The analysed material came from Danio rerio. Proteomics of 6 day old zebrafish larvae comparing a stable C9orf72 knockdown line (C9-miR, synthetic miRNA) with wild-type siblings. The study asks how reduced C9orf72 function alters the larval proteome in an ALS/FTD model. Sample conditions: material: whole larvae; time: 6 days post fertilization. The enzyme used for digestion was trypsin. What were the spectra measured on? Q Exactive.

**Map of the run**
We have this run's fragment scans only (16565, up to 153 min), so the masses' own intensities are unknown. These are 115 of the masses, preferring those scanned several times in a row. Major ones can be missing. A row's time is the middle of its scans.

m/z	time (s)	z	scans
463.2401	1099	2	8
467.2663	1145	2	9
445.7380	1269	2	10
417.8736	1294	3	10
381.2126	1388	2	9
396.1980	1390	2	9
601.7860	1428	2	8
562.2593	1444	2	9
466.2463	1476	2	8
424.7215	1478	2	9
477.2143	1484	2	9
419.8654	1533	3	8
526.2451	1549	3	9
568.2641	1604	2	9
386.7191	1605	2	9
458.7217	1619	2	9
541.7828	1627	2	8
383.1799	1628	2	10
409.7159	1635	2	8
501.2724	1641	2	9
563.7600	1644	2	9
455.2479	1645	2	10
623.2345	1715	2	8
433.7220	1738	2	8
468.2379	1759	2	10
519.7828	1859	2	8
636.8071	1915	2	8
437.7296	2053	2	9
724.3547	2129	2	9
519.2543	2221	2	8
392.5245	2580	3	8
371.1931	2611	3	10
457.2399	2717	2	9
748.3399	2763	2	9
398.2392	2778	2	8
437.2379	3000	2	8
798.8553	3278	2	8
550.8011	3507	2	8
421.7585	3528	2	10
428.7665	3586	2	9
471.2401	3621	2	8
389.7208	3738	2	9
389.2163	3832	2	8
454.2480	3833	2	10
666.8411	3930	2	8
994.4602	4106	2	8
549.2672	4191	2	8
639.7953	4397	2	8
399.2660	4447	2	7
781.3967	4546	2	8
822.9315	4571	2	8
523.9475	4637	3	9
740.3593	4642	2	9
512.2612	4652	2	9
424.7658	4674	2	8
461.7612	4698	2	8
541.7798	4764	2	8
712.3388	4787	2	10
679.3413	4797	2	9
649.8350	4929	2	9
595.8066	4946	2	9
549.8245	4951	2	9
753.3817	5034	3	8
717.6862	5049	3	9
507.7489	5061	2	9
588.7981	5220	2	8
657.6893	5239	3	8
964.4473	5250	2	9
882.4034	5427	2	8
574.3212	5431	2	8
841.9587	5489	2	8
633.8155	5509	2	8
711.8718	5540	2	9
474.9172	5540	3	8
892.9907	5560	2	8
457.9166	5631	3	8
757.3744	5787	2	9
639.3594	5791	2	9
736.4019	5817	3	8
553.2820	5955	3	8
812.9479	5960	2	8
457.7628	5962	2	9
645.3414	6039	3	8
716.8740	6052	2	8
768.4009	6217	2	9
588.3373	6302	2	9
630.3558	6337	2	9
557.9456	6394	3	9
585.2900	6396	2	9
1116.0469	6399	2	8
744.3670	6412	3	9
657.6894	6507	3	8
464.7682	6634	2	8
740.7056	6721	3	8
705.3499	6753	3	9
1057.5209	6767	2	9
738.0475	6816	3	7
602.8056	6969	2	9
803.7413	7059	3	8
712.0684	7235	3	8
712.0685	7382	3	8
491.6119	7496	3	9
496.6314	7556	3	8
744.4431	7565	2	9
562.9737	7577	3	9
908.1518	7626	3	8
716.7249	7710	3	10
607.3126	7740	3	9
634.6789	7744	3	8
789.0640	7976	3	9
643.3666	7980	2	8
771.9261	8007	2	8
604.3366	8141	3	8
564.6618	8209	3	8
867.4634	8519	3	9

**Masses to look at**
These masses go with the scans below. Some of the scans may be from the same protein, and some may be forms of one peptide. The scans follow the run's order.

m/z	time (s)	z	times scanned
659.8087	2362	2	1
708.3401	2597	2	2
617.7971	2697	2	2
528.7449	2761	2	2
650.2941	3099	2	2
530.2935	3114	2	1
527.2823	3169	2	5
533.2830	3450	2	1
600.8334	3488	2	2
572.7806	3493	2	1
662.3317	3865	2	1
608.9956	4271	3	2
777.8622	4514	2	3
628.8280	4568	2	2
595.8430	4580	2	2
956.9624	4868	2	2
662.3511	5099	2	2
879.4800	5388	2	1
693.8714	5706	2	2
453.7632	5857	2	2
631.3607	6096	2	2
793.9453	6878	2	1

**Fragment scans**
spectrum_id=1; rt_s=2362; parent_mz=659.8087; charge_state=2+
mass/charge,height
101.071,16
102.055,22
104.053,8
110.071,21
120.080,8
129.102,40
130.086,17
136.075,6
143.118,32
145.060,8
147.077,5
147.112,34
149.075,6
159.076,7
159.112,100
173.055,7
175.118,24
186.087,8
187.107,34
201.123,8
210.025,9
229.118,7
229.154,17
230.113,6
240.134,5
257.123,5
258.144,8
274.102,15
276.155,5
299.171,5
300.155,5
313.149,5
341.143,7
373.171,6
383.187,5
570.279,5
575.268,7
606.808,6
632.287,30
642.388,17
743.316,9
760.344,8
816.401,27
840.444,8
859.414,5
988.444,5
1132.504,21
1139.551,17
Candidate: SVSGEVQGPSDEK
Estimated probability: 99%
Protein: Cadherin EGF LAG seven-pass G-type receptor 3 (celsr3, A0A8M3B4X6)
Assignments: 147.112 (y1), 276.155 (y2), 575.268 (y5), 632.287 (y6), 760.344 (y7), 859.414 (y8), 988.444 (y9), 1132.504 (y11), 187.107 (b2), 129.102 (y1-H2O), 130.086 (y1-NH3), 258.144 (y2-H2O), 373.171 (y3-H2O), 743.316 (y7-NH3), 313.149 (b4-H2O), 159.112 (a2), 145.060 (int(SG)), 186.087 (int(QG)), 201.123 (int(EV-CO)), 229.118 (int(EV)), 274.102 (int(SGE)), 101.071 (imm. Q), 102.055 (imm. E)

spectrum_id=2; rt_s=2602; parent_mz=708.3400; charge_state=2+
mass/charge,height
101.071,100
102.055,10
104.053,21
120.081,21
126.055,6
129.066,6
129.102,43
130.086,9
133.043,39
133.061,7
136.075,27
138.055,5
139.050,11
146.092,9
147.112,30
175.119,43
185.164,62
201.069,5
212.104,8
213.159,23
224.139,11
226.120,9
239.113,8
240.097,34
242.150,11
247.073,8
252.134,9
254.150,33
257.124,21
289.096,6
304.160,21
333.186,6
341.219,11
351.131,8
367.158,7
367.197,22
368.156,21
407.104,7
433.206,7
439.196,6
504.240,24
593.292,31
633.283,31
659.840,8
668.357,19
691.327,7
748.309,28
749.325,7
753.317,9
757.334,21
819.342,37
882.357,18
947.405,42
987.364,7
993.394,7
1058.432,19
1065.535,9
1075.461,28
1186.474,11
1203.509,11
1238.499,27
Candidate: VLQQQADEAEER
Estimated probability: 99%
Protein: Tropomyosin alpha-3 chain isoform X5 (tpm3, A0AC58HXM2)
Assignments: 175.119 (y1), 304.160 (y2), 433.206 (y3), 504.240 (y4), 633.283 (y5), 748.309 (y6), 819.342 (y7), 947.405 (y8), 1075.461 (y9), 1203.509 (y10), 213.159 (b2), 341.219 (b3), 1058.432 (y9-NH3), 185.164 (a2), 101.071 (imm. Q), 102.055 (imm. E)

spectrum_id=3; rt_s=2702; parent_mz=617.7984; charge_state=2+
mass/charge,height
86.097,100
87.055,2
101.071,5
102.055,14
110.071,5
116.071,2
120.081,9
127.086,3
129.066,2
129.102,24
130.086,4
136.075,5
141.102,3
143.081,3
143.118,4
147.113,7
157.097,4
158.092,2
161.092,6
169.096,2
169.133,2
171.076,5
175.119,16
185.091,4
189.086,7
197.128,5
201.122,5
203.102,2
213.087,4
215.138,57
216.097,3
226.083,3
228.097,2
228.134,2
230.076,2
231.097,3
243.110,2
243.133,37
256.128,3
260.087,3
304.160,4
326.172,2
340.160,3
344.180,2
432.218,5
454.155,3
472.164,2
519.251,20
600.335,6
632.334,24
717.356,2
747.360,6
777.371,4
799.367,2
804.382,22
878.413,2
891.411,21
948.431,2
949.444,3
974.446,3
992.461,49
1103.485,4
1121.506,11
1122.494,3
Candidate: IETSGDLSQER
Estimated probability: 99%
Protein: Apolipoprotein B-100 (apobb.2, A0A8M1RMK1)
Assignments: 175.119 (y1), 304.160 (y2), 432.218 (y3), 519.251 (y4), 632.334 (y5), 747.360 (y6), 804.382 (y7), 891.411 (y8), 992.461 (y9), 1121.506 (y10), 243.133 (b2), 344.180 (b3), 158.092 (y1-NH3), 974.446 (y9-H2O), 1103.485 (y10-H2O), 326.172 (b3-H2O), 215.138 (a2), 161.092 (int(TS-CO)), 171.076 (int(TS-H2O)), 189.086 (int(TS)), 201.122 (int(LS)), 203.102 (int(ET-CO)), 213.087 (int(ET-H2O)), 216.097 (int(SQ)), 231.097 (int(ET)), 260.087 (int(SGD)), 86.097 (imm. L/I), 101.071 (imm. Q), 102.055 (imm. E)

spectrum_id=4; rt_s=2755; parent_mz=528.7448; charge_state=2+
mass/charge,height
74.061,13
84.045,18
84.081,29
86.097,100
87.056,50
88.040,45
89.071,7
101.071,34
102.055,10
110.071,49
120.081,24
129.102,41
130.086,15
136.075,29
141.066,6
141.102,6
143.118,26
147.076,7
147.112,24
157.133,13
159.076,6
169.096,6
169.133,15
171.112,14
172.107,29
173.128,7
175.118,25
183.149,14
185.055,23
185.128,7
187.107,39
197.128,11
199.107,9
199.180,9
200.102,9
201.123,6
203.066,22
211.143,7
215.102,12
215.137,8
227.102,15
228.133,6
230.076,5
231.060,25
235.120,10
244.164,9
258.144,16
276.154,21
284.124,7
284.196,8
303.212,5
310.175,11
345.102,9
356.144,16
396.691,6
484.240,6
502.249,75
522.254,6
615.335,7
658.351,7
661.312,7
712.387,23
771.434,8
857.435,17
Candidate: DDNPLPEEK
Estimated probability: 99%
Protein: Basal cell adhesion molecule isoform 1 precursor (bcam, A0AB13A3N4)
Assignments: 147.112 (y1), 276.154 (y2), 502.249 (y4), 615.335 (y5), 712.387 (y6), 231.060 (b2), 345.102 (b3), 129.102 (y1-H2O), 130.086 (y1-NH3), 258.144 (y2-H2O), 484.240 (y4-H2O), 88.040 (a1), 203.066 (a2), 356.144 (int(PEE)), 84.045 (imm. E-H2O), 84.081 (imm. K-NH3), 86.097 (imm. L/I), 87.056 (imm. N), 102.055 (imm. E)

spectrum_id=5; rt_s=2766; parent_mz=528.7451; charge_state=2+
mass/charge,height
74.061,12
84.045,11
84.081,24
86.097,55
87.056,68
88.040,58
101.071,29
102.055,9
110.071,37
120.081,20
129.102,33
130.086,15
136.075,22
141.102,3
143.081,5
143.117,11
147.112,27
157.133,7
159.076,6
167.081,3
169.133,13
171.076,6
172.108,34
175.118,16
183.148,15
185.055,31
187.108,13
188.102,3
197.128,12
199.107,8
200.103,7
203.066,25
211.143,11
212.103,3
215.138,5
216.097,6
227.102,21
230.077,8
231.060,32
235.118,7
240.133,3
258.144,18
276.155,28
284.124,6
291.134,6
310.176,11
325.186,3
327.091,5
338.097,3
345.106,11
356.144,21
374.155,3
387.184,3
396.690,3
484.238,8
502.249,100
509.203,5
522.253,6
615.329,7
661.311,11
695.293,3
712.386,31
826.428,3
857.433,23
Same precursor as scan 4 and at about the same time. The peaks in common include scan 4's b2, b3, y1, y2, y4, y5 and y6.
Candidate: DDNPLPEEK
Estimated probability: 99%
Protein: Basal cell adhesion molecule isoform 1 precursor (bcam, A0AB13A3N4)
Assignments: 147.112 (y1), 276.155 (y2), 502.249 (y4), 615.329 (y5), 712.386 (y6), 826.428 (y7), 231.060 (b2), 345.106 (b3), 129.102 (y1-H2O), 130.086 (y1-NH3), 258.144 (y2-H2O), 387.184 (y3-H2O), 484.238 (y4-H2O), 327.091 (b3-H2O), 88.040 (a1), 203.066 (a2), 183.148 (int(PL-CO)), 199.107 (int(PE-CO)), 211.143 (int(PL)), 212.103 (int(NP)), 227.102 (int(PE)), 230.077 (int(DN)), 325.186 (int(NPL)), 356.144 (int(PEE)), 84.045 (imm. E-H2O), 84.081 (imm. K-NH3), 86.097 (imm. L/I), 87.056 (imm. N), 102.055 (imm. E)

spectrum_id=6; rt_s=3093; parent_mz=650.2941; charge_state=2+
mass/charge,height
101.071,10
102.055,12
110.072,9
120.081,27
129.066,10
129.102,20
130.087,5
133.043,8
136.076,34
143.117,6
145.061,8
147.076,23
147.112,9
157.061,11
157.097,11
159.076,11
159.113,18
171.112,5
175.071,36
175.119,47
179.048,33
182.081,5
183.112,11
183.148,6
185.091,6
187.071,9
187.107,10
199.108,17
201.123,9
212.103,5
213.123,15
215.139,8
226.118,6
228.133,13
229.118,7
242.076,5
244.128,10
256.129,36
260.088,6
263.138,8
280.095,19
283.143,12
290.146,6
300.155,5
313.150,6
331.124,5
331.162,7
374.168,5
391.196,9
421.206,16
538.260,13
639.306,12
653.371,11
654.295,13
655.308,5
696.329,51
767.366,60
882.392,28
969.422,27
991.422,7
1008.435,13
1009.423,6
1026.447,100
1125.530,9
Candidate: SSVGSDAGTFTDR
Estimated probability: 99%
Protein: Basal cell adhesion molecule isoform 1 precursor (bcam, A0AB13A3N4)
Assignments: 175.119 (y1), 290.146 (y2), 391.196 (y3), 538.260 (y4), 639.306 (y5), 696.329 (y6), 767.366 (y7), 882.392 (y8), 969.422 (y9), 1026.447 (y10), 175.071 (b2), 331.162 (b4), 374.168 (y3-NH3), 1008.435 (y10-H2O), 1009.423 (y10-NH3), 157.061 (b2-H2O), 256.129 (b3-H2O), 313.150 (b4-H2O), 147.076 (a2), 101.071 (int(AG-CO)), 129.066 (int(AG)), 129.102 (int(VG-CO)), 145.061 (int(GS)), 157.097 (int(VG)), 159.076 (int(GT)), 159.113 (int(SV-CO)), 187.071 (int(DA)), 187.107 (int(SV)), 226.118 (int(SVG-H2O)), 242.076 (int(GSD-H2O)), 244.128 (int(SVG)), 260.088 (int(GSD)), 331.124 (int(GSDA)), 120.081 (imm. F)

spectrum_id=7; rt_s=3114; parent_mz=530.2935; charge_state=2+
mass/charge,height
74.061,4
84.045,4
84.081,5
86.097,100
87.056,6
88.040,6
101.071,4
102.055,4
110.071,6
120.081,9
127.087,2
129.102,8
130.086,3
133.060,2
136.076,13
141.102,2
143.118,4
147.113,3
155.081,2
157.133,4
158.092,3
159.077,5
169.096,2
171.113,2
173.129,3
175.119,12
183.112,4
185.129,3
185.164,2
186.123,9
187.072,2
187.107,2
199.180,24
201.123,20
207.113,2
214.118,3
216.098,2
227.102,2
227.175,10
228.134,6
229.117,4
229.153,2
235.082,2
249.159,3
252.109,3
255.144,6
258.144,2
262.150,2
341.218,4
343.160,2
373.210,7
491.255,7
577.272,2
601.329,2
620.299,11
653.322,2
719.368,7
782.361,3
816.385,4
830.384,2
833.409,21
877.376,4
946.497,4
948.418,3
Candidate: ILNVETNTR
Estimated probability: 99%
Protein: Apolipoprotein B-100 (apobb.2, A0A8M1RMK1)
Assignments: 175.119 (y1), 491.255 (y4), 620.299 (y5), 719.368 (y6), 833.409 (y7), 946.497 (y8), 227.175 (b2), 341.218 (b3), 158.092 (y1-NH3), 816.385 (y7-NH3), 199.180 (a2), 186.123 (int(NV-CO)), 201.123 (int(VE-CO)), 214.118 (int(NV)), 216.098 (int(TN)), 228.134 (int(LN)), 229.117 (int(VE)), 343.160 (int(NVE)), 74.061 (imm. T), 84.045 (imm. E-H2O), 86.097 (imm. L/I), 87.056 (imm. N), 102.055 (imm. E)

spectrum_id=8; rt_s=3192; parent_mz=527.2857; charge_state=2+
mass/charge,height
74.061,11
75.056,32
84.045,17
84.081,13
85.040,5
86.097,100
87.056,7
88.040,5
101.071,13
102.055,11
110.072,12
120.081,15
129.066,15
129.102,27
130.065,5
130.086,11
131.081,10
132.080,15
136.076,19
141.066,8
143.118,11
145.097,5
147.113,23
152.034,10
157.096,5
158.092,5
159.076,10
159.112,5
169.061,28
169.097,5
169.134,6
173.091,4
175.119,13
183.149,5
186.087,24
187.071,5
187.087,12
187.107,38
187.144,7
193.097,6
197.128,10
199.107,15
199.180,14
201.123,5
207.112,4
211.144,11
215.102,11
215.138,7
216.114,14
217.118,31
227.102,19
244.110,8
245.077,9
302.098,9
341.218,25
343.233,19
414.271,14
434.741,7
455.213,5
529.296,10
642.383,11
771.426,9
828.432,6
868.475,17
Candidate: GQPEIDAPVK
Estimated probability: 90%
Protein: Basal cell adhesion molecule isoform 1 precursor (bcam, A0AB13A3N4)
Assignments: 147.113 (y1), 343.233 (y3), 414.271 (y4), 529.296 (y5), 642.383 (y6), 771.426 (y7), 868.475 (y8), 434.741 (y8^2+), 186.087 (b2), 129.102 (y1-H2O), 130.086 (y1-NH3), 169.061 (b2-NH3), 158.092 (a2), 455.213 (int(PEID)), 84.045 (imm. E-H2O), 84.081 (imm. K-NH3), 86.097 (imm. L/I), 88.040 (imm. D), 101.071 (imm. Q), 102.055 (imm. E)

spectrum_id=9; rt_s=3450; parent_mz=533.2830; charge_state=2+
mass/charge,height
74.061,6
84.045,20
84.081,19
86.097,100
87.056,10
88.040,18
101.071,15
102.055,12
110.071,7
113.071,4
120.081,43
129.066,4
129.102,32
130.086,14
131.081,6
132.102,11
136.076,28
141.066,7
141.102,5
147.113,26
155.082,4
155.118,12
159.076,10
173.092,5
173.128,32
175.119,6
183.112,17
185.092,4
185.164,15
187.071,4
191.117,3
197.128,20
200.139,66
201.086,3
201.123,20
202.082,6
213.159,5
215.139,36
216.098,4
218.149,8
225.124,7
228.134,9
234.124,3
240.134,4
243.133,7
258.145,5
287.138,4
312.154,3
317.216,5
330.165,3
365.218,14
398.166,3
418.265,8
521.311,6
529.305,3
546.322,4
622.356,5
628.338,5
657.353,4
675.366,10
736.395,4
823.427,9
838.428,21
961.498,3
Candidate: ELSNTGVFAK
Estimated probability: 99%
Protein: Basal cell adhesion molecule isoform 1 precursor (bcam, A0AB13A3N4)
Assignments: 147.113 (y1), 218.149 (y2), 365.218 (y3), 521.311 (y5), 622.356 (y6), 736.395 (y7), 823.427 (y8), 243.133 (b2), 330.165 (b3), 129.102 (y1-H2O), 130.086 (y1-NH3), 200.139 (y2-H2O), 201.123 (y2-NH3), 225.124 (b2-H2O), 312.154 (b3-H2O), 102.055 (a1), 215.139 (a2), 240.134 (int(TGV-H2O)), 258.145 (int(TGV)), 74.061 (imm. T), 84.045 (imm. E-H2O), 84.081 (imm. K-NH3), 86.097 (imm. L/I), 87.056 (imm. N), 120.081 (imm. F)

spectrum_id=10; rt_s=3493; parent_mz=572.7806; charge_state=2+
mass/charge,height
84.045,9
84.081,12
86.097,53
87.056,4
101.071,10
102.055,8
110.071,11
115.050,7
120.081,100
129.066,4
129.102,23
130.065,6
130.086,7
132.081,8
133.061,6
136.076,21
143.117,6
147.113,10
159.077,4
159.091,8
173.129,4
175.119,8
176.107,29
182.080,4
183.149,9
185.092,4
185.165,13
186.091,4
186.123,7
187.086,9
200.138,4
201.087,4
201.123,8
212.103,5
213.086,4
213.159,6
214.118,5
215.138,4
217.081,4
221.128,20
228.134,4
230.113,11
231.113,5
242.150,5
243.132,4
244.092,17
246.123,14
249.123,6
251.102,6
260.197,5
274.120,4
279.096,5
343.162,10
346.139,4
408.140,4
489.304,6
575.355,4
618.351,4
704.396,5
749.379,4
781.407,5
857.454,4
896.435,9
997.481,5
Candidate: FTDYETQIK
Estimated probability: 99%
Protein: TAR DNA binding protein, like isoform X1 (tardbpa, A0AC58IJ45)
Assignments: 147.113 (y1), 260.197 (y2), 489.304 (y4), 618.351 (y5), 781.407 (y6), 896.435 (y7), 997.481 (y8), 249.123 (b2), 129.102 (y1-H2O), 130.086 (y1-NH3), 231.113 (b2-H2O), 346.139 (b3-H2O), 221.128 (a2), 212.103 (int(TQ-H2O)), 217.081 (int(TD)), 230.113 (int(TQ)), 242.150 (int(QI)), 251.102 (int(DY-CO)), 279.096 (int(DY)), 408.140 (int(DYE)), 84.045 (imm. E-H2O), 84.081 (imm. K-NH3), 86.097 (imm. L/I), 101.071 (imm. Q), 102.055 (imm. E), 120.081 (imm. F), 136.076 (imm. Y)

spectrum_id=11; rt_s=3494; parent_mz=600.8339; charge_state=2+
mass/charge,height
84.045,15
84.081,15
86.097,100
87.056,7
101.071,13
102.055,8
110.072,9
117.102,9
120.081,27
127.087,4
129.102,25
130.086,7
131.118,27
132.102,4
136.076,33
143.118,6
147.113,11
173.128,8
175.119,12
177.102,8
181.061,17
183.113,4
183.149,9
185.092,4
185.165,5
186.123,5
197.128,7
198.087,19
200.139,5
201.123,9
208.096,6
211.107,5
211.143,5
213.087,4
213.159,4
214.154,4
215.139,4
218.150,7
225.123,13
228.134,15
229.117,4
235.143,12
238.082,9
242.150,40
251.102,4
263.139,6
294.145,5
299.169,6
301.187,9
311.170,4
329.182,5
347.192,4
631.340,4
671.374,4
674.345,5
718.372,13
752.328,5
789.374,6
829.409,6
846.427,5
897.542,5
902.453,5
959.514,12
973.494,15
Candidate: LQLQSGNIEAK
Estimated probability: 99%
Protein: Nucleosome assembly protein 1-like 4a (nap1l4a, A0A2R8Q4J7)
Assignments: 147.113 (y1), 218.150 (y2), 347.192 (y3), 631.340 (y6), 718.372 (y7), 846.427 (y8), 959.514 (y9), 242.150 (b2), 129.102 (y1-H2O), 130.086 (y1-NH3), 200.139 (y2-H2O), 201.123 (y2-NH3), 329.182 (y3-H2O), 829.409 (y8-NH3), 225.123 (b2-NH3), 214.154 (a2), 84.045 (imm. E-H2O), 84.081 (imm. K-NH3), 86.097 (imm. L/I), 87.056 (imm. N), 101.071 (imm. Q), 102.055 (imm. E)
Likely co-fragmented peptide: VQALDEEIQR (2+, m/z 600.81): 175.119 (y1), 228.134 (b2), 299.169 (b3), 674.345 (y5), 789.374 (y6), 902.453 (y7), 973.494 (y8)

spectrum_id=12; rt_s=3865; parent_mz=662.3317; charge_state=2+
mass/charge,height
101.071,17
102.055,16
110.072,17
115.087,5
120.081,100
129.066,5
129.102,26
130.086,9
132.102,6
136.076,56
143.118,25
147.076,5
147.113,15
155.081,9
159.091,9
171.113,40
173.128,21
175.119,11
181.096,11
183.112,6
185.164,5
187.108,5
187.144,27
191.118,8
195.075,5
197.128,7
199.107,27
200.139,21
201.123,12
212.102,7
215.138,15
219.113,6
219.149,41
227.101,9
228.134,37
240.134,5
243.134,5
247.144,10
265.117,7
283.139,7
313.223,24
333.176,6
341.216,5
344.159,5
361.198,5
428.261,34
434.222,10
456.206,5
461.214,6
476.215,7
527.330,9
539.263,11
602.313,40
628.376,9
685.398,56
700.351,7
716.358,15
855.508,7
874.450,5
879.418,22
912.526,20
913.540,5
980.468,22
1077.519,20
Candidate: VFPTYNPATGEK
Estimated probability: 99%
Protein: Retinal dehydrogenase 2 (aldh1a2, Q90XS8)
Assignments: 147.113 (y1), 333.176 (y3), 434.222 (y4), 602.313 (y6), 716.358 (y7), 879.418 (y8), 980.468 (y9), 1077.519 (y10), 539.263 (y10^2+), 247.144 (b2), 129.102 (y1-H2O), 130.086 (y1-NH3), 219.149 (a2), 283.139 (int(NPA)), 456.206 (int(PATGE)), 476.215 (int(PTYN)), 102.055 (imm. E), 120.081 (imm. F), 136.076 (imm. Y)

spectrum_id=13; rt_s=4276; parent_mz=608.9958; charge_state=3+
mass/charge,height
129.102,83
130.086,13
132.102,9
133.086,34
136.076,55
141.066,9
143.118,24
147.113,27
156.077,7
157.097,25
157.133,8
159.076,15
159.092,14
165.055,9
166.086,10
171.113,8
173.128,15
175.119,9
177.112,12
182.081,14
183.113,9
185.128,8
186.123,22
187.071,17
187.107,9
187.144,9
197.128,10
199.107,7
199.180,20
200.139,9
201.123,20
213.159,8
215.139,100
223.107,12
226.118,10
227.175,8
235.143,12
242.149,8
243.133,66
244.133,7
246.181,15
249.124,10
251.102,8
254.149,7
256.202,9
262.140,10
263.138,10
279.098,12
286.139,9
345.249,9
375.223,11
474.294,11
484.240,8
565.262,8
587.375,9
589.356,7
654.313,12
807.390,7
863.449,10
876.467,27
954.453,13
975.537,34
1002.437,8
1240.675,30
Candidate: VGEGGGKPQEGELIEVVK
Estimated probability: 99%
Protein: Uridine diphosphate glucose pyrophosphatase NUDT14 (nudt14, Q1LXZ5)
Assignments: 147.113 (y1), 246.181 (y2), 345.249 (y3), 173.128 (y3^2+), 474.294 (y4), 587.375 (y5), 1240.675 (y11), 863.449 (y17^2+), 157.097 (b2), 286.139 (b3), 130.086 (y1-NH3), 129.102 (a2)

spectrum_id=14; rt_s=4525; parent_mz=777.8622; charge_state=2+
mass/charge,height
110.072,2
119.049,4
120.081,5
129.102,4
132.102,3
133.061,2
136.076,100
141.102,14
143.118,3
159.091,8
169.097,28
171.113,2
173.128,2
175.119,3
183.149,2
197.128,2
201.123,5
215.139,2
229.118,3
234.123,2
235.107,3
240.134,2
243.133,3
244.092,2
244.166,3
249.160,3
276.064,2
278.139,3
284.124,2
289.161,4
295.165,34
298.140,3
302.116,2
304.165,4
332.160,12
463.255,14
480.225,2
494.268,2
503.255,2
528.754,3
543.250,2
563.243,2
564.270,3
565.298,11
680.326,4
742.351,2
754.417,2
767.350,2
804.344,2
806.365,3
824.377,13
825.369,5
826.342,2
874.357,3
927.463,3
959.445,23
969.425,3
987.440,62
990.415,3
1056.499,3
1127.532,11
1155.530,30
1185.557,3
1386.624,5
Candidate: APPAEVWADDVDNR
Estimated probability: 99%
Protein: Pyruvate kinase (pklr, Q7SXK3)
Assignments: 175.119 (y1), 289.161 (y2), 503.255 (y4), 804.344 (y7), 1386.624 (y12), 742.351 (y13^2+), 169.097 (b2), 565.298 (b6), 141.102 (a2), 159.091 (imm. W)

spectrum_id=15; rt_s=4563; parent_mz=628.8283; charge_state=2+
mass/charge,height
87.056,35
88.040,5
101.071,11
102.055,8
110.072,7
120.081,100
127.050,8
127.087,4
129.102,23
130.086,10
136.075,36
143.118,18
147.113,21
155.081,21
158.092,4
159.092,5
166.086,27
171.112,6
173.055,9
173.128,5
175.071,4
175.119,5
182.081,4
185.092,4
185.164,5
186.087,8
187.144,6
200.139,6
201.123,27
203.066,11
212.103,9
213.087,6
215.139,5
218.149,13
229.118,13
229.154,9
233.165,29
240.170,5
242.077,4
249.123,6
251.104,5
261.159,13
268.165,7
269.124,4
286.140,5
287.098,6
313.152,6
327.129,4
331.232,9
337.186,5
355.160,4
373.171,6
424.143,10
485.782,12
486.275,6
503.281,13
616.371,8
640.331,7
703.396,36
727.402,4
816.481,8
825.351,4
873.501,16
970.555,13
Candidate: GDNPGISIGDIAK
Estimated probability: 99%
Protein: High mobility group protein B2 (hmgb2a, A0A8M1N808)
Assignments: 147.113 (y1), 218.149 (y2), 331.232 (y3), 503.281 (y5), 616.371 (y6), 703.396 (y7), 816.481 (y8), 873.501 (y9), 970.555 (y10), 485.782 (y10^2+), 173.055 (b2), 287.098 (b3), 129.102 (y1-H2O), 130.086 (y1-NH3), 200.139 (y2-H2O), 201.123 (y2-NH3), 424.143 (b5-NH3), 268.165 (int(PGI)), 269.124 (int(NPG)), 286.140 (int(IGD)), 327.129 (int(DNP)), 373.171 (int(SIGD)), 87.056 (imm. N), 88.040 (imm. D)

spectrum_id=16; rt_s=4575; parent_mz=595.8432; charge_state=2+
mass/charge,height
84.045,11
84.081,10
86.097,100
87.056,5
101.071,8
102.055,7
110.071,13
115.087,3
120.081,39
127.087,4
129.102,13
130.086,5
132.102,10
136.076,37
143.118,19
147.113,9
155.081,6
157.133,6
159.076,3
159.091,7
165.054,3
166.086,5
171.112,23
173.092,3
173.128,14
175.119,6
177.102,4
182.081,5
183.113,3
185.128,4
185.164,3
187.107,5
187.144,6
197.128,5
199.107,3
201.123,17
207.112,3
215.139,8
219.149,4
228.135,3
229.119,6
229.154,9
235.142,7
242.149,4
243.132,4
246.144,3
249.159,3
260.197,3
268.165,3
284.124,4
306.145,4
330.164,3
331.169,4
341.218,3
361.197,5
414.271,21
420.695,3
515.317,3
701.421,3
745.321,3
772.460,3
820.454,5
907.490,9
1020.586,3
Candidate: VALSGTFTPGIK
Estimated probability: 99%
Protein: Apolipoprotein B-100 (apobb.2, A0A8M1RMK1)
Assignments: 147.113 (y1), 260.197 (y2), 414.271 (y4), 515.317 (y5), 820.454 (y8), 907.490 (y9), 171.112 (b2), 129.102 (y1-H2O), 130.086 (y1-NH3), 143.118 (a2), 127.087 (int(PG-CO)), 155.081 (int(PG)), 157.133 (int(AL-CO)), 159.076 (int(GT)), 173.128 (int(LS-CO)), 183.113 (int(LS-H2O)), 185.128 (int(AL)), 199.107 (int(TP)), 201.123 (int(LS)), 268.165 (int(PGI)), 306.145 (int(GTF)), 84.081 (imm. K-NH3), 86.097 (imm. L/I), 120.081 (imm. F)

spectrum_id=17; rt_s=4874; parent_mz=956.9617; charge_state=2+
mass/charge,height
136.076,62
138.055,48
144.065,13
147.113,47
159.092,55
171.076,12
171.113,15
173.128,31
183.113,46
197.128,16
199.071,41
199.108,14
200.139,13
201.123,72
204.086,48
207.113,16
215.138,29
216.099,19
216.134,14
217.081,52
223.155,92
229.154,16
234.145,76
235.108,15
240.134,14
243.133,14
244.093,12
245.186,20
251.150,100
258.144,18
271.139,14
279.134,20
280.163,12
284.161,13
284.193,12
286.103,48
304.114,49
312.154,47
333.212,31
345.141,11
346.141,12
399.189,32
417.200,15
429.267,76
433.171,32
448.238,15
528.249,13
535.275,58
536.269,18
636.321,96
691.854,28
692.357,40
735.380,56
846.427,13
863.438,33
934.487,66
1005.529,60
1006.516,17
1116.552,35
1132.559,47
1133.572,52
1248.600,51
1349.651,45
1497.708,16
Candidate: LSESFTDQAAQVTSDVSK
Estimated probability: 99%
Protein: Dihydropteridine reductase (qdpra, A7YT77)
Assignments: 147.113 (y1), 234.145 (y2), 333.212 (y3), 448.238 (y4), 535.275 (y5), 636.321 (y6), 735.380 (y7), 863.438 (y8), 934.487 (y9), 1005.529 (y10), 1133.572 (y11), 1248.600 (y12), 1349.651 (y13), 201.123 (b2), 417.200 (b4), 216.134 (y2-H2O), 846.427 (y8-NH3), 1116.552 (y11-NH3), 183.113 (b2-H2O), 312.154 (b3-H2O), 399.189 (b4-H2O), 173.128 (a2), 199.071 (int(SE-H2O)), 207.113 (int(SF-CO)), 216.099 (int(DQ-CO)), 217.081 (int(SE)), 235.108 (int(SF)), 244.093 (int(DQ)), 271.139 (int(QAA)), 286.103 (int(SES-H2O)), 304.114 (int(SES)), 345.141 (int(TDQ))

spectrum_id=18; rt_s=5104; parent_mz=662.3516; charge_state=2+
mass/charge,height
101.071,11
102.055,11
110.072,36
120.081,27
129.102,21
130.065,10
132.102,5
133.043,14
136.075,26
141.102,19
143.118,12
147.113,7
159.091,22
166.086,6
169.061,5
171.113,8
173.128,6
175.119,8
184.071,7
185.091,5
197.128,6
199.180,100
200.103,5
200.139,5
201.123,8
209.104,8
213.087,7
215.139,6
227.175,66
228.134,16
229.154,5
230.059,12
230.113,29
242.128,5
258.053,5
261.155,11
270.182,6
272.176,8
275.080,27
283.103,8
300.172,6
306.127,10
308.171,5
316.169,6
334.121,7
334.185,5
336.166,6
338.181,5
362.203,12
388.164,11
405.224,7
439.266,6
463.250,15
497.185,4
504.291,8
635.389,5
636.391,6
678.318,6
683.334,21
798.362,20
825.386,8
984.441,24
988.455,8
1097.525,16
Candidate: LIIWDGYTTNK
Estimated probability: 99%
Protein: Guanine nucleotide binding protein (G protein), beta polypeptide 4b isoform X1 (gnb4b, A0A2R8RKX9)
Assignments: 147.113 (y1), 261.155 (y2), 362.203 (y3), 463.250 (y4), 683.334 (y6), 798.362 (y7), 984.441 (y8), 1097.525 (y9), 227.175 (b2), 129.102 (y1-H2O), 199.180 (a2), 272.176 (int(IW-CO)), 300.172 (int(IW)), 136.075 (imm. Y), 159.091 (imm. W)
Likely co-fragmented peptide: M(ox)WYFGPGEYR (2+, m/z 661.29): 175.119 (y1), 334.121 (b2), 338.181 (y2), 497.185 (b3), 678.318 (y6), 825.386 (y7), 988.455 (y8)

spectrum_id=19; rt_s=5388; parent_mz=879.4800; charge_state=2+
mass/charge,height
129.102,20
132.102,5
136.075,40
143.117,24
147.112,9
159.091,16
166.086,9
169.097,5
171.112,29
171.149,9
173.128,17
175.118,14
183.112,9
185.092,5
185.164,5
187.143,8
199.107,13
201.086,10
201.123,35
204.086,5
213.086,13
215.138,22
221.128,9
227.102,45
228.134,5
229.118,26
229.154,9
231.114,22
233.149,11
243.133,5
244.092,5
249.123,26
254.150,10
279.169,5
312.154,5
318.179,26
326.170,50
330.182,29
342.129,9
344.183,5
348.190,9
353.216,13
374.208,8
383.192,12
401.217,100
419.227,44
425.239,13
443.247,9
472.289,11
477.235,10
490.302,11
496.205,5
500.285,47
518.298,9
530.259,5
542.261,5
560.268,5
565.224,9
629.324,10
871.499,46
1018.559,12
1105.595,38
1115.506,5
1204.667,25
Candidate: VEPEVVSFPGQTVTLR
Estimated probability: 85%
Alternatives: something unlisted 15%
Protein: Poliovirus receptor (si:ch73-22o12.1, A0ACD6B5L7)
Assignments: 175.118 (y1), 871.499 (y8), 1018.559 (y9), 1105.595 (y10), 1204.667 (y11), 229.118 (b2), 326.170 (b3), 201.123 (a2), 425.239 (int(PEVV))

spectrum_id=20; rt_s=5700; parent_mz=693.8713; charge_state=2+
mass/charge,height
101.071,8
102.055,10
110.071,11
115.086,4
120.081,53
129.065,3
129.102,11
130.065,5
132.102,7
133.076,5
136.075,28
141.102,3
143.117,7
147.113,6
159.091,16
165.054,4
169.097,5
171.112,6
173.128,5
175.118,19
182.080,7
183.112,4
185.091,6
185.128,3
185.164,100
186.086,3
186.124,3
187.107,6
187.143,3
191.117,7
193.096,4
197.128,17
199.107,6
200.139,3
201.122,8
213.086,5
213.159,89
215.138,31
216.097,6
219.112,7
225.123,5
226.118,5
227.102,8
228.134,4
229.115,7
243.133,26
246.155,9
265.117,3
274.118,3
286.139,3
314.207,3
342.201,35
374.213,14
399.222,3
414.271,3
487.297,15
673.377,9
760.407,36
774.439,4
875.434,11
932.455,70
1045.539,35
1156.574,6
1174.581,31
Candidate: VLEIGDSWLQAR
Estimated probability: 99%
Protein: Pyruvate kinase (pklr, Q7SXK3)
Assignments: 175.118 (y1), 246.155 (y2), 374.213 (y3), 487.297 (y4), 673.377 (y5), 760.407 (y6), 875.434 (y7), 932.455 (y8), 1045.539 (y9), 1174.581 (y10), 213.159 (b2), 342.201 (b3), 1156.574 (y10-H2O), 185.164 (a2), 314.207 (a3), 143.117 (int(IG-CO)), 171.112 (int(IG)), 215.138 (int(LE-CO)), 225.123 (int(LE-H2O)), 243.133 (int(LE)), 274.118 (int(SW)), 286.139 (int(IGD)), 101.071 (imm. Q), 102.055 (imm. E), 159.091 (imm. W)

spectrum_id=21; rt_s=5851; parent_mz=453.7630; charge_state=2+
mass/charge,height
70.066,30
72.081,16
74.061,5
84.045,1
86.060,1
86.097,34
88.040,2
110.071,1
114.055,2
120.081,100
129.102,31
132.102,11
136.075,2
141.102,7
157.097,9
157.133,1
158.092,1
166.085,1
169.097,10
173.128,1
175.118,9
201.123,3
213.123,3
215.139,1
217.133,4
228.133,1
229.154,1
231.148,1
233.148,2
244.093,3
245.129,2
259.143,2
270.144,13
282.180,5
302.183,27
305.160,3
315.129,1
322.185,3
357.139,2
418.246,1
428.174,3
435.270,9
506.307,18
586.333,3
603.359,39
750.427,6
Candidate: GVFPALFR
Estimated probability: 99%
Protein: Pyruvate kinase (pklr, Q7SXK3)
Assignments: 175.118 (y1), 322.185 (y2), 435.270 (y3), 506.307 (y4), 603.359 (y5), 302.183 (y5^2+), 750.427 (y6), 157.097 (b2), 158.092 (y1-NH3), 305.160 (y2-NH3), 418.246 (y3-NH3), 586.333 (y5-NH3), 129.102 (a2), 141.102 (int(PA-CO)), 169.097 (int(PA)), 217.133 (int(FP-CO)), 245.129 (int(FP)), 282.180 (int(PAL)), 70.066 (imm. P), 72.081 (imm. V), 86.097 (imm. L/I), 120.081 (imm. F)

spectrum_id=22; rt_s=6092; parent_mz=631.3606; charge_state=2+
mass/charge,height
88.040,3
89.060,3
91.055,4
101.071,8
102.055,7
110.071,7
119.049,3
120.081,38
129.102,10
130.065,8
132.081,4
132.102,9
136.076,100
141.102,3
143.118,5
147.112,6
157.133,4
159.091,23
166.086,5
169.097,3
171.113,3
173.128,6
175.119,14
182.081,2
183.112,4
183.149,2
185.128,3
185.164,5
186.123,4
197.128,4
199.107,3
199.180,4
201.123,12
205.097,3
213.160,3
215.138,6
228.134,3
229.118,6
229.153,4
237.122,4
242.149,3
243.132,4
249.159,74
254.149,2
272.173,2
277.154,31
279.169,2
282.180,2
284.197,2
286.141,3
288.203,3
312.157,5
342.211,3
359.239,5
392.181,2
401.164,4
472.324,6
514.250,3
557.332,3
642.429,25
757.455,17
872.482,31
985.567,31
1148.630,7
Candidate: IYIDDGLLALR
Estimated probability: 99%
Protein: Pyruvate kinase (pklr, Q7SXK3)
Assignments: 175.119 (y1), 288.203 (y2), 359.239 (y3), 472.324 (y4), 642.429 (y6), 757.455 (y7), 872.482 (y8), 985.567 (y9), 1148.630 (y10), 277.154 (b2), 342.211 (y3-NH3), 249.159 (a2), 143.118 (int(GL-CO)), 157.133 (int(LA-CO)), 171.113 (int(GL)), 185.128 (int(LA)), 201.123 (int(ID-CO)), 229.118 (int(ID)), 284.197 (int(GLL)), 286.141 (int(DGL)), 392.181 (int(YID)), 401.164 (int(IDDG)), 88.040 (imm. D), 136.076 (imm. Y)

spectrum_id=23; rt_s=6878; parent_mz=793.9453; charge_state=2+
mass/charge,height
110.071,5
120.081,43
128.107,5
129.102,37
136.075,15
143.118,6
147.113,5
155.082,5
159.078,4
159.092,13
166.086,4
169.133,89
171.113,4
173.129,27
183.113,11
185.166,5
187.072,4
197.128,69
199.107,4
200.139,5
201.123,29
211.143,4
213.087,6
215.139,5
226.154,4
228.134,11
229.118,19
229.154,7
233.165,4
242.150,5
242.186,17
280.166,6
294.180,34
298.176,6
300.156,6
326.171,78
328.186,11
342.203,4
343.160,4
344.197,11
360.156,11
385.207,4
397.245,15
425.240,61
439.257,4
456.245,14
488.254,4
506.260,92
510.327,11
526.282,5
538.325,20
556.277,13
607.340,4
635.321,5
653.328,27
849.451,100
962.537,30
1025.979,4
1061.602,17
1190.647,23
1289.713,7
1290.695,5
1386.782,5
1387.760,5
Candidate: VTPVEVLPVFPDFK
Estimated probability: 99%
Protein: RNA polymerase II-associated factor 1 homolog (paf1, Q4U0S5)
Assignments: 147.113 (y1), 294.180 (y2), 506.260 (y4), 653.328 (y5), 849.451 (y7), 962.537 (y8), 1061.602 (y9), 1190.647 (y10), 1289.713 (y11), 201.123 (b2), 298.176 (b3), 397.245 (b4), 526.282 (b5), 129.102 (y1-H2O), 488.254 (y4-H2O), 635.321 (y5-H2O), 183.113 (b2-H2O), 280.166 (b3-H2O), 607.340 (b6-H2O), 173.129 (a2), 169.133 (int(PV-CO)), 171.113 (int(TP-CO)), 197.128 (int(PV)), 199.107 (int(TP)), 211.143 (int(LP)), 213.087 (int(PD)), 229.118 (int(VE)), 326.171 (int(PVE)), 328.186 (int(VEV)), 342.203 (int(EVL)), 344.197 (int(PVF)), 360.156 (int(FPD)), 425.240 (int(PVEV)), 439.257 (int(EVLP)), 538.325 (int(PVEVL)), 556.277 (int(PVFPD)), 120.081 (imm. F)

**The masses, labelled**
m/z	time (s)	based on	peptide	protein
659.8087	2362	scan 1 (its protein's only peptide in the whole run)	SVSGEVQGPSDEK	celsr3 (rests on one peptide)
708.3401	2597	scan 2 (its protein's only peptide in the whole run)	VLQQQADEAEER	tpm3 (rests on one peptide)
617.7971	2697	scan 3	IETSGDLSQER	apobb.2
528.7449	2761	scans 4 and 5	DDNPLPEEK	bcam
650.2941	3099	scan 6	SSVGSDAGTFTDR	bcam
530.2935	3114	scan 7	ILNVETNTR	apobb.2
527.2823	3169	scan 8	GQPEIDAPVK	bcam
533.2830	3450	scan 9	ELSNTGVFAK	bcam
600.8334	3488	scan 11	LQLQSGNIEAK	nap1l4a
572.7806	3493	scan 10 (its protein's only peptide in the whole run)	FTDYETQIK	tardbpa (rests on one peptide)
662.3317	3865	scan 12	VFPTYNPATGEK	aldh1a2
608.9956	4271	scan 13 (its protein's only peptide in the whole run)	VGEGGGKPQEGELIEVVK	nudt14 (rests on one peptide)
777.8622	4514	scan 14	APPAEVWADDVDNR	pklr
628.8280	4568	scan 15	GDNPGISIGDIAK	hmgb2a
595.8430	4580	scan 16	VALSGTFTPGIK	apobb.2
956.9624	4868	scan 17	LSESFTDQAAQVTSDVSK	qdpra
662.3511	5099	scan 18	LIIWDGYTTNK	gnb4b
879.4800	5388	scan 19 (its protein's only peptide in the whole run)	VEPEVVSFPGQTVTLR	si:ch73-22o12.1 (rests on one peptide)
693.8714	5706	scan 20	VLEIGDSWLQAR	pklr
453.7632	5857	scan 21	GVFPALFR	pklr
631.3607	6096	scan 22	IYIDDGLLALR	pklr
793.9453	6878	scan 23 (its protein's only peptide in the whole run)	VTPVEVLPVFPDFK	paf1 (rests on one peptide)

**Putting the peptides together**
- Scans 3, 7 and 16: 3 peptides of Apolipoprotein B-100 (apobb.2, A0A8M1RMK1). These scans cover residues 796-807, 1436-1446 and 1558-1566 of its 2633 residues.
- Scans 4, 5, 6, 8 and 9: 4 peptides of Basal cell adhesion molecule isoform 1 precursor (bcam, A0AB13A3N4). These scans cover residues 77-89, 178-186, 382-391 and 426-435 of its 611 residues.
- Scans 14, 20, 21 and 22: 4 peptides of Pyruvate kinase (pklr, Q7SXK3). These scans cover residues 180-202 and 475-496 of its 538 residues.